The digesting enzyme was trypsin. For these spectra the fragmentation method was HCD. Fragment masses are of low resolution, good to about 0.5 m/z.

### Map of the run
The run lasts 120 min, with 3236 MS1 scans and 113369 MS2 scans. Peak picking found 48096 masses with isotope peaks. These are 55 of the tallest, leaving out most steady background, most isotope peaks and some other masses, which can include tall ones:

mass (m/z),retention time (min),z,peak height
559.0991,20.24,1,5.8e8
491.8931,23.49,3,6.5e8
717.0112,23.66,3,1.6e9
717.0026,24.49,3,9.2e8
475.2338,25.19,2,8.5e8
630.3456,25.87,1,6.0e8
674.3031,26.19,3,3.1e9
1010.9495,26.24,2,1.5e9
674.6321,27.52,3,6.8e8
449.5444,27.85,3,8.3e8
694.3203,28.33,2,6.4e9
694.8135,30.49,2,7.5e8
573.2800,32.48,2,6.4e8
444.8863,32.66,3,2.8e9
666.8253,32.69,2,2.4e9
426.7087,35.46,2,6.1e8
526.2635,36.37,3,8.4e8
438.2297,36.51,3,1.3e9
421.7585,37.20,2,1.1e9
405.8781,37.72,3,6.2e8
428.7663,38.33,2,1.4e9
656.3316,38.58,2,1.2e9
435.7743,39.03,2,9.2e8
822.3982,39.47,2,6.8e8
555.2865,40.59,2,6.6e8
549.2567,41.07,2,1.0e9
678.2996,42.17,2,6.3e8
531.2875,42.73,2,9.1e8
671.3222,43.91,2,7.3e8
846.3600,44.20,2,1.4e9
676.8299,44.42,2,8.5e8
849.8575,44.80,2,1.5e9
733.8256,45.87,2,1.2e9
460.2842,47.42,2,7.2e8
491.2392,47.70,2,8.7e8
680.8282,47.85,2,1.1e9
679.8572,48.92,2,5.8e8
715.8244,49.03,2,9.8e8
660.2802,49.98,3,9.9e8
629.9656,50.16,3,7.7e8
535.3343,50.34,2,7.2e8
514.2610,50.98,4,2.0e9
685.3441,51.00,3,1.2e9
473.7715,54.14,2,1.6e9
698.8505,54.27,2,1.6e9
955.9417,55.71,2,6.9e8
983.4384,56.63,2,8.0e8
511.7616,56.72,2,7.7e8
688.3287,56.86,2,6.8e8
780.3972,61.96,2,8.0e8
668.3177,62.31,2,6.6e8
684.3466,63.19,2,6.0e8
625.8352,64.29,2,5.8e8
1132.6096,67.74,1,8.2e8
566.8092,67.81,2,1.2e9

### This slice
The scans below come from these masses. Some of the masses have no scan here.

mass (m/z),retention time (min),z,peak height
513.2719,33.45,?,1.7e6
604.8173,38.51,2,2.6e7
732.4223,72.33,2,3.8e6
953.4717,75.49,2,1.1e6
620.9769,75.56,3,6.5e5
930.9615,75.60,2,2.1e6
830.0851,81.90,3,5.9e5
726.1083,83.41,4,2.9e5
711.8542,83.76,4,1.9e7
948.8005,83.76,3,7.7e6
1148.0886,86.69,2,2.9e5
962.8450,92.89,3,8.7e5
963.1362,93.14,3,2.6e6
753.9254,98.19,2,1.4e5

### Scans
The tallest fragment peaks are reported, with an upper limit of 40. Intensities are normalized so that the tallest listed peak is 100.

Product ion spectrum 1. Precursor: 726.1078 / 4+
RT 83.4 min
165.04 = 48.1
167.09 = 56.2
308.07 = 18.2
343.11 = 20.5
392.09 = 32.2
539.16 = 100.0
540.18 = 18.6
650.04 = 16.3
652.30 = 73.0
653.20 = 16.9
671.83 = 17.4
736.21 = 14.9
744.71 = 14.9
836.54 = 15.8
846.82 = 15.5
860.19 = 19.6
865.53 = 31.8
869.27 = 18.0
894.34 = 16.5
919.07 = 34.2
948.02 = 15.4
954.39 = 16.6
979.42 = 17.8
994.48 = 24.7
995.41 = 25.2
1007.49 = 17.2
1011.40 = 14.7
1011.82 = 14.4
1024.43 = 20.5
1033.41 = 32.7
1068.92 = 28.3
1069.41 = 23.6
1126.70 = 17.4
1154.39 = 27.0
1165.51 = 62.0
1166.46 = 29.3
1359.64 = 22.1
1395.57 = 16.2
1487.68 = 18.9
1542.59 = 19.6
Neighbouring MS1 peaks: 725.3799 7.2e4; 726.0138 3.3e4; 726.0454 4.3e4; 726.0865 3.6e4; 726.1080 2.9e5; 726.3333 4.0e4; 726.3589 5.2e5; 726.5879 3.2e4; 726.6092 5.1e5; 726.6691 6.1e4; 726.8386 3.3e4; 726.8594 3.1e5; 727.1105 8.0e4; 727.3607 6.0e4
What each peak is: [(308.07, "b2+"), (392.09, "y3+"), (539.16, "y4+"), (540.18, "y4+ iso1"), (652.30, "y5+"), (653.20, "y5+ iso1"), (744.71, "y13++ or b19-H2O+++"), (836.54, "y7+"), (865.53, "y22+++ or y15-H2O++"), (869.27, "b13++"), (894.34, "b7+"), (919.07, "y23+++"), (948.02, "y16++"), (954.39, "b15++"), (979.42, "a8+"), (994.48, "y9+"), (995.41, "y17-H2O++"), (1007.49, "b8+"), (1024.43, "b17-H2O++"), (1033.41, "b17++"), (1068.92, "b18++"), (1126.70, "y19++"), (1154.39, "b9+"), (1165.51, "y11+"), (1166.46, "y11+ iso1"), (1359.64, "y12+"), (1487.68, "y13+"), (1542.59, "b12+")]
ID: FC(cam)ADRPFLFFIQH(cam)GNTGAILFC(cam)GR
Confidence: 75%

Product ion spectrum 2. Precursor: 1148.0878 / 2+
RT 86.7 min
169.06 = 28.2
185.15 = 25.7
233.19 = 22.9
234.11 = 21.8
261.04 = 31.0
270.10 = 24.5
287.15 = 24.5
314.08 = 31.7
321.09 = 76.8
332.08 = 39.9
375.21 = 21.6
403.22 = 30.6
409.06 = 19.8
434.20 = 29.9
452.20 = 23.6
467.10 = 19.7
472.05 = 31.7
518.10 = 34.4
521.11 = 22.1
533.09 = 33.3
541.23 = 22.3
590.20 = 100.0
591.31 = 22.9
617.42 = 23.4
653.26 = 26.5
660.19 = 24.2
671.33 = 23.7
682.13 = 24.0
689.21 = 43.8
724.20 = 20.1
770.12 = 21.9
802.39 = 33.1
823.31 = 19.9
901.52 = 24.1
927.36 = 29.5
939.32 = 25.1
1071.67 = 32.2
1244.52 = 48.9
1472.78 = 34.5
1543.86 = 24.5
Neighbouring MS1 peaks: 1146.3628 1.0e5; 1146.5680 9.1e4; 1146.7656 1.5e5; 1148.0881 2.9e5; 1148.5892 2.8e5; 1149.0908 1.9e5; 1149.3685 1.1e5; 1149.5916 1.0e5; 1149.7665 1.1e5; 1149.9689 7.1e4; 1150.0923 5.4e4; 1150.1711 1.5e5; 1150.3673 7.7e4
What each peak is: [(233.19, "a2+"), (261.04, "b2+"), (467.10, "a4+"), (653.26, "a6+"), (724.20, "a7+"), (802.39, "y7+"), (823.31, "b8+"), (901.52, "y8+"), (1071.67, "y10+"), (1472.78, "y14+"), (1543.86, "y15+")]
ID: YPSFADAASQADGLVVVGVLM(cam)K
Confidence: 35%

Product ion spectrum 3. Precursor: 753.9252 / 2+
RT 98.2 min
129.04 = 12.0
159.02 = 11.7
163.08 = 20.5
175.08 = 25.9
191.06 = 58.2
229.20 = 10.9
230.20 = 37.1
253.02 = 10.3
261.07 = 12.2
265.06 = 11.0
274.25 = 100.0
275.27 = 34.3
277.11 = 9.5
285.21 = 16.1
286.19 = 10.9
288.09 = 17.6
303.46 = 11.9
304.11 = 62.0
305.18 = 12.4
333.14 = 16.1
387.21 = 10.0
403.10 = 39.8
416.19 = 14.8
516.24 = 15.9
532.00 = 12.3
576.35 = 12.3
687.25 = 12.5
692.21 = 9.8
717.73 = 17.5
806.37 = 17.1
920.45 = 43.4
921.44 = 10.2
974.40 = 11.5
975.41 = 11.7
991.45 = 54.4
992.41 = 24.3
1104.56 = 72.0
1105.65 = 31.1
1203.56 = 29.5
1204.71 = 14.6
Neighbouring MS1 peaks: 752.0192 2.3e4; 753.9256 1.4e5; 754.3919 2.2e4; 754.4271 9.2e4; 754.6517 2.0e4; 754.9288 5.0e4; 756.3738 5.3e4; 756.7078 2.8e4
What each peak is: [(163.08, "a1+"), (175.08, "y1+"), (191.06, "b1+"), (288.09, "y2+"), (304.11, "b2+"), (403.10, "b3+"), (416.19, "y3+"), (516.24, "b4+"), (692.21, "y5+"), (806.37, "y6+"), (920.45, "y7+"), (921.44, "y7+ iso1"), (974.40, "y8-NH3+"), (991.45, "y8+"), (992.41, "y8+ iso1"), (1104.56, "y9+"), (1105.65, "y9+ iso1"), (1203.56, "y10+"), (1204.71, "y10+ iso1")]
ID: (carb)-FIVLANNYLQIR
Confidence: 90%

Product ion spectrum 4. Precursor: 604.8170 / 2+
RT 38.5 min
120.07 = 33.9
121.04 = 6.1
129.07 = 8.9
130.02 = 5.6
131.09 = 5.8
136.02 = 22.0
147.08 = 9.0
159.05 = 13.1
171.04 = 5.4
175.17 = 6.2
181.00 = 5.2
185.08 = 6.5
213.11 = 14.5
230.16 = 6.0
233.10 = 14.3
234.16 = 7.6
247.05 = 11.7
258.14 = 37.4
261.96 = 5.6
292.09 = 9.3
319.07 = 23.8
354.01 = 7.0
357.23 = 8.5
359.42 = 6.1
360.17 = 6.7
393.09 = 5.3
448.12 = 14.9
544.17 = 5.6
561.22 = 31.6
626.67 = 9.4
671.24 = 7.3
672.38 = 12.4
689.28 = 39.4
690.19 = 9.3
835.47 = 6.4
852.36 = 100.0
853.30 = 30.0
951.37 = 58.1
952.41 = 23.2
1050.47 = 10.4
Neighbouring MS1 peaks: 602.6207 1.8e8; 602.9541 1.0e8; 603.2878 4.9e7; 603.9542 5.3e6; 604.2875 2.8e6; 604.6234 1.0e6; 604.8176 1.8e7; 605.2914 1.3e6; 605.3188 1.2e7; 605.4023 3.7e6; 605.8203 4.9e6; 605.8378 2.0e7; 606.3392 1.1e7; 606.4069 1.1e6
What each peak is: [(131.09, "a2+"), (136.02, "immonium Y"), (159.05, "b2+"), (175.17, "y1+"), (230.16, "a3+"), (258.14, "b3+"), (261.96, "y2+"), (319.07, "y3+"), (357.23, "b4+"), (448.12, "y4+"), (544.17, "y5-NH3+"), (561.22, "y5+"), (671.24, "y6-H2O+"), (689.28, "y6+"), (690.19, "y6+ iso1"), (835.47, "y7-NH3+"), (852.36, "y7+"), (853.30, "y7+ iso1"), (951.37, "y8+"), (952.41, "y8+ iso1"), (1050.47, "y9+")]
ID: TGVVYQIEGSR
Confidence: 99%

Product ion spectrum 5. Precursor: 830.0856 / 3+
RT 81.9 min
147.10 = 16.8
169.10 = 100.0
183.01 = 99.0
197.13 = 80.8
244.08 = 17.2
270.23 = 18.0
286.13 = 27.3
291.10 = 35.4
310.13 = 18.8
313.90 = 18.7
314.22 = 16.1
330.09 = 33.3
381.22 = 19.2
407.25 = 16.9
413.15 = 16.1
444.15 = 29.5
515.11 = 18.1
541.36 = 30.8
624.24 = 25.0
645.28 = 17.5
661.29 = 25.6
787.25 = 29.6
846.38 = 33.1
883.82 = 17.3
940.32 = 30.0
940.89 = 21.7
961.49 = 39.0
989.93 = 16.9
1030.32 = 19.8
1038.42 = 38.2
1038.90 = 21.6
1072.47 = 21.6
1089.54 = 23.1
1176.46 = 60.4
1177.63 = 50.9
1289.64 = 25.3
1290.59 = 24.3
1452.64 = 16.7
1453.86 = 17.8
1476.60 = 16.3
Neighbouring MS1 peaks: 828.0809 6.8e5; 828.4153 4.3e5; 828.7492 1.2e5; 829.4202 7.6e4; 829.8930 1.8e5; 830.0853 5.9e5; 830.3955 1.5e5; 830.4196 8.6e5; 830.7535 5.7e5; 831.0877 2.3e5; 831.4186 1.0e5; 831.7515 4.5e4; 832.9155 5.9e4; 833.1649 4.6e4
What each peak is: no ion series assigned
ID: no reliable match

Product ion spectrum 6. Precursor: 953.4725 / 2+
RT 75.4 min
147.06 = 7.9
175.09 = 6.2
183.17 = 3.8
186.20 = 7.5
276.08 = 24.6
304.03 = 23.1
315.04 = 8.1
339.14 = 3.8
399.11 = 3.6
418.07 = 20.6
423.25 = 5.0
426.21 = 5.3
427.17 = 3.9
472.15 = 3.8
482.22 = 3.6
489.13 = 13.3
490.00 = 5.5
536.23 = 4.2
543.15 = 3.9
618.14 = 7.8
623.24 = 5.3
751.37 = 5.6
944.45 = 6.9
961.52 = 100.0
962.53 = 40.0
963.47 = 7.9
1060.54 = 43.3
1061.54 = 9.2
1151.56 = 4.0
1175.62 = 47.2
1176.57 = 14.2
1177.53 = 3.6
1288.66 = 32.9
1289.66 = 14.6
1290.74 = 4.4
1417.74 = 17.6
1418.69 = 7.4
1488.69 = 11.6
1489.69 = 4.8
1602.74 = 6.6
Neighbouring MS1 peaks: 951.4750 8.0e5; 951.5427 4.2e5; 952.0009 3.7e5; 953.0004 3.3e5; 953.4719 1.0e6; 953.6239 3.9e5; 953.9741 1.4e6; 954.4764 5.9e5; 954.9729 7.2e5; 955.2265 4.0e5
What each peak is: [(147.06, "a1+"), (276.08, "y2+ or a2+"), (304.03, "b2+"), (418.07, "b3+"), (423.25, "y3+"), (472.15, "b4-NH3+"), (489.13, "b4+"), (490.00, "b4+ iso1"), (536.23, "y4+"), (618.14, "b5+"), (623.24, "y5+"), (751.37, "y6+"), (961.52, "y8+"), (962.53, "y8+ iso1"), (1060.54, "y9+"), (1061.54, "y9+ iso1"), (1175.62, "y10+"), (1176.57, "y10+ iso1"), (1288.66, "y11+"), (1289.66, "y11+ iso1"), (1417.74, "y12+"), (1418.69, "y12+ iso1"), (1488.69, "y13+"), (1489.69, "y13+ iso1")]
ID: (carb)-MENAELDVPIQSIFTR
Confidence: 80%

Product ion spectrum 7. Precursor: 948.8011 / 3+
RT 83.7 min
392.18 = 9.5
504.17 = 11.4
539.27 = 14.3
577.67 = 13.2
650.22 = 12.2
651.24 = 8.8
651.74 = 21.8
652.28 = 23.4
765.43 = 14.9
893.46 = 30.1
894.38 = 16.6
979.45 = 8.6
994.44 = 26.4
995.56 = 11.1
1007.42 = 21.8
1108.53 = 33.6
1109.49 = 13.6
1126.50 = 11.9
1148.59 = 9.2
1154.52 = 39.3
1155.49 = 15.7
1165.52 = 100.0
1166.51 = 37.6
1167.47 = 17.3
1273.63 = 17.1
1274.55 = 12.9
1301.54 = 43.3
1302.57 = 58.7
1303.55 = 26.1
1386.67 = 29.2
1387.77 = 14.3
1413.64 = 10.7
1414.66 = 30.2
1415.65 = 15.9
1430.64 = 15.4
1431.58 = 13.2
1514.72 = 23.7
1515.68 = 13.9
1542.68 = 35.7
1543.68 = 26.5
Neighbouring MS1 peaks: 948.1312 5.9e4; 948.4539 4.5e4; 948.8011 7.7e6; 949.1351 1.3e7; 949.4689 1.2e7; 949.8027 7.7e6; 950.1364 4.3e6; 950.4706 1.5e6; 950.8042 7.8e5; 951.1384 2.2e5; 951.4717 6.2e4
What each peak is: [(392.18, "y3+"), (504.17, "b8++"), (539.27, "y4+"), (577.67, "b9++"), (650.22, "b5+"), (651.74, "y12++ or b10++"), (652.28, "y5+"), (765.43, "y6+"), (893.46, "y8+"), (979.45, "a8+"), (994.44, "y9+"), (995.56, "y9+ iso1"), (1007.42, "b8+"), (1108.53, "y10+"), (1109.49, "y10+ iso1"), (1126.50, "a9+"), (1148.59, "y11-NH3+"), (1154.52, "b9+"), (1155.49, "b9+ iso1"), (1165.52, "y11+"), (1166.51, "y11+ iso1"), (1301.54, "b10+"), (1302.57, "y12+"), (1303.55, "y12+ iso1"), (1386.67, "a11+"), (1413.64, "y13-NH3+"), (1414.66, "b11+"), (1415.65, "b11+ iso1"), (1430.64, "y13+"), (1431.58, "y13+ iso1"), (1542.68, "b12+")]
ID: FC(cam)ADRPFLFFIQHGNTGAILFC(cam)GR
Confidence: 99%

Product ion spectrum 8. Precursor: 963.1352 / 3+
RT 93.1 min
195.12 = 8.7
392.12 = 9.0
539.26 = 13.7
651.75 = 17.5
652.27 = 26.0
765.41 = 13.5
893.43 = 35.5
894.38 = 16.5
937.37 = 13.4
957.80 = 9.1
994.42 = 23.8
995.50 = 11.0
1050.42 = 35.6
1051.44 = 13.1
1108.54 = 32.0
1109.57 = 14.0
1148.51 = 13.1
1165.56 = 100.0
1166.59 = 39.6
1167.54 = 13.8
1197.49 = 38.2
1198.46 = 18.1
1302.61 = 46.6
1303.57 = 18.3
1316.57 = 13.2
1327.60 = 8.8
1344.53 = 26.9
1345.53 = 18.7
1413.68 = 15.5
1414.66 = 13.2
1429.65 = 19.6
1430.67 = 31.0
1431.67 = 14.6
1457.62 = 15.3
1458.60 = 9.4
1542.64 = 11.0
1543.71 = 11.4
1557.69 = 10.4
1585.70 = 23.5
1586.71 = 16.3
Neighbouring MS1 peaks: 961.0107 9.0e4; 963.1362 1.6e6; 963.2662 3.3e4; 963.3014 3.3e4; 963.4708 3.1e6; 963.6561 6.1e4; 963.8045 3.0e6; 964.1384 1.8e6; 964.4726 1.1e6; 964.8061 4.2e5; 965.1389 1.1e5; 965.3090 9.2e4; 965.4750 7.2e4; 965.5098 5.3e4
What each peak is: [(392.12, "y3+"), (539.26, "y4+"), (651.75, "y12++"), (652.27, "y5+"), (765.41, "y6+"), (893.43, "y8+"), (894.38, "y8+ iso1"), (937.37, "b7+"), (994.42, "y9+"), (995.50, "y9+ iso1"), (1050.42, "b8+"), (1051.44, "b8+ iso1"), (1108.54, "y10+"), (1109.57, "y10+ iso1"), (1148.51, "y11-NH3+"), (1165.56, "y11+"), (1166.59, "y11+ iso1"), (1197.49, "b9+"), (1198.46, "b9+ iso1"), (1302.61, "y12+"), (1303.57, "y12+ iso1"), (1316.57, "a10+"), (1327.60, "b10-NH3+"), (1344.53, "b10+"), (1345.53, "b10+ iso1"), (1429.65, "a11+"), (1430.67, "y13+"), (1431.67, "y13+ iso1"), (1457.62, "b11+"), (1458.60, "b11+ iso1"), (1543.71, "y14+"), (1585.70, "b12+"), (1586.71, "b12+ iso1")]
ID: (carb)-FC(cam)ADRPFLFFIQHGNTGAILFC(cam)GR
Confidence: 30%

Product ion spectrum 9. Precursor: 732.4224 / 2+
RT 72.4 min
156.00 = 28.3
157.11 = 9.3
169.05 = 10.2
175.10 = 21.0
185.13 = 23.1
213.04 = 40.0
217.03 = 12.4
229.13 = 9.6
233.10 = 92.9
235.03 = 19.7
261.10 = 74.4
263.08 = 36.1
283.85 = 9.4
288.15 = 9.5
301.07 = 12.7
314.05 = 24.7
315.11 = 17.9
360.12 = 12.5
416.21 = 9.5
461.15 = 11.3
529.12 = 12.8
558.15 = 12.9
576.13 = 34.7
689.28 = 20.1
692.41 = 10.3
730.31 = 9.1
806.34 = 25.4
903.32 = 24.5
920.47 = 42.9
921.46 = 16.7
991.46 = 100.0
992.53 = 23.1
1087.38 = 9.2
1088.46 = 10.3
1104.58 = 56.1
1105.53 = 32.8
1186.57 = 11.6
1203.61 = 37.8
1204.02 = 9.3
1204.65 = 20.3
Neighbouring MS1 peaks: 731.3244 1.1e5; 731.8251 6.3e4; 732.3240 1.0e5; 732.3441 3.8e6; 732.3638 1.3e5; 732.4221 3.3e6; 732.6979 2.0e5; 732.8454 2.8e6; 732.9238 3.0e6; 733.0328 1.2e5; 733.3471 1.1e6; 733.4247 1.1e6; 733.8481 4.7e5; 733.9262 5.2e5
Against scan 3, the neutral mass is about 43.01 Da lighter. The peaks in common include scan 3's y2+, y3+, y5+, y6+, y7+, y8+, y9+ and y10+. Moved by the same mass: scan 3's b2+ to 261.10, b3+ to 360.12.
What each peak is: [(175.10, "y1+"), (233.10, "a2+"), (261.10, "b2+"), (288.15, "y2+"), (360.12, "b3+"), (416.21, "y3+"), (461.15, "y7++"), (692.41, "y5+"), (806.34, "y6+"), (903.32, "y7-NH3+"), (920.47, "y7+"), (921.46, "y7+ iso1"), (991.46, "y8+"), (992.53, "y8+ iso1"), (1104.58, "y9+"), (1105.53, "y9+ iso1"), (1186.57, "y10-NH3+"), (1203.61, "y10+")]
ID: FIVLANNYLQIR
Confidence: 99%

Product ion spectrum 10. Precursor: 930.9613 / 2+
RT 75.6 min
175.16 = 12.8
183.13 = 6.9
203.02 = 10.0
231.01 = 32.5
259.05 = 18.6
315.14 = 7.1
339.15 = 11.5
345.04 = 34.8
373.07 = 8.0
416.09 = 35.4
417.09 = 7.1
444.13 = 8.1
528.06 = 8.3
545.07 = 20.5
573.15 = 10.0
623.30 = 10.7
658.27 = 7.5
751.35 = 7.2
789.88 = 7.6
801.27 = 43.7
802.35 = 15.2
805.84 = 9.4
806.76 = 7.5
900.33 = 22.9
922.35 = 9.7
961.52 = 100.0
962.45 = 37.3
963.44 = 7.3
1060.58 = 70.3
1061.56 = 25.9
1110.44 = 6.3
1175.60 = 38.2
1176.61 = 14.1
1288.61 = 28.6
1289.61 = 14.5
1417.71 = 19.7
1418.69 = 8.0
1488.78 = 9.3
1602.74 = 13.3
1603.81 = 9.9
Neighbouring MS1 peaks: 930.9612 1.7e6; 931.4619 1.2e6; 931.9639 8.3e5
What each peak is: [(175.16, "y1+"), (231.01, "a2+"), (259.05, "b2+"), (345.04, "a3+"), (373.07, "b3+"), (416.09, "a4+"), (444.13, "b4+"), (545.07, "a5+"), (573.15, "b5+"), (623.30, "y5+"), (658.27, "a6+"), (751.35, "y6+"), (801.27, "b7+"), (802.35, "b7+ iso1"), (900.33, "b8+"), (961.52, "y8+"), (962.45, "y8+ iso1"), (1060.58, "y9+"), (1061.56, "y9+ iso1"), (1110.44, "b10+"), (1175.60, "y10+"), (1176.61, "y10+ iso1"), (1288.61, "y11+"), (1289.61, "y11+ iso1"), (1417.71, "y12+"), (1418.69, "y12+ iso1"), (1488.78, "y13+"), (1602.74, "y14+"), (1603.81, "y14+ iso1")]
ID: M(ox)E(-h2o)NAELDVPIQSIFTR
Confidence: 90%

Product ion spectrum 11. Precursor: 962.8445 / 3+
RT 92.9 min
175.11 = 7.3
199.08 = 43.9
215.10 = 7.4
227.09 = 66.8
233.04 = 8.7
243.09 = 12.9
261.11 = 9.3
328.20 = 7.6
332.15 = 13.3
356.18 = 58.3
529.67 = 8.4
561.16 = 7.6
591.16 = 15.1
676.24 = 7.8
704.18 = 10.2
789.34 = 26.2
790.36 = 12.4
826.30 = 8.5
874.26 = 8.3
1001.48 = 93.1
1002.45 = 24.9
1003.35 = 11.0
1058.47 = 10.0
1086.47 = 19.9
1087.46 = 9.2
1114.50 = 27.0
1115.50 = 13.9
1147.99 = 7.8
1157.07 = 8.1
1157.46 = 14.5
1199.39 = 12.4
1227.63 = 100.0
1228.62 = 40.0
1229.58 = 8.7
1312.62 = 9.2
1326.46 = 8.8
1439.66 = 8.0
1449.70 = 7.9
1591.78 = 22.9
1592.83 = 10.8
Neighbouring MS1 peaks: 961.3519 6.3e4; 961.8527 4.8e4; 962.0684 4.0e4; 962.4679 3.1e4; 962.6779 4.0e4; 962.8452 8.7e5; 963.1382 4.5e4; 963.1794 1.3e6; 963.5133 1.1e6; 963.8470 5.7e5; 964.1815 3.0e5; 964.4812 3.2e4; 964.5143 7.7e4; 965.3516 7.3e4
What each peak is: [(175.11, "y1+"), (199.08, "a2+"), (227.09, "b2+"), (328.20, "a3+"), (356.18, "b3+"), (561.16, "y5+"), (789.34, "y7+"), (790.36, "y7+ iso1"), (1001.48, "y9+"), (1002.45, "y9+ iso1"), (1114.50, "y10+"), (1115.50, "y10+ iso1"), (1227.63, "y11+"), (1228.62, "y11+ iso1"), (1439.66, "y13+")]
ID: ILELPYASGDLSM(cam)LVLLPDEVSGLER
Confidence: 30%
Alternatives: ILELPYASGD(cam)LSMLVLLPDEVSGLER (5%)

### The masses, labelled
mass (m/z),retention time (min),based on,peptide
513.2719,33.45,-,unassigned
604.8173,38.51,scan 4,TGVVYQIEGSR
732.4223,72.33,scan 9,FIVLANNYLQIR
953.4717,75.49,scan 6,(carb)-MENAELDVPIQSIFTR (uncertain)
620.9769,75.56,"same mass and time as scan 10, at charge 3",M(ox)E(-h2o)NAELDVPIQSIFTR
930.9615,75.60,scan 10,M(ox)E(-h2o)NAELDVPIQSIFTR
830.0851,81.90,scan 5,unassigned
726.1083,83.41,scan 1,FC(cam)ADRPFLFFIQH(cam)GNTGAILFC(cam)GR (uncertain)
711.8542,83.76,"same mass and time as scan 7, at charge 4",FC(cam)ADRPFLFFIQHGNTGAILFC(cam)GR
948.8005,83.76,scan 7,FC(cam)ADRPFLFFIQHGNTGAILFC(cam)GR
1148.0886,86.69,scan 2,YPSFADAASQADGLVVVGVLM(cam)K (only a guess)
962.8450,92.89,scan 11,ILELPYASGDLSM(cam)LVLLPDEVSGLER (only a guess)
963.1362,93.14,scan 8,(carb)-FC(cam)ADRPFLFFIQHGNTGAILFC(cam)GR (only a guess)
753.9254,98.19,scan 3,(carb)-FIVLANNYLQIR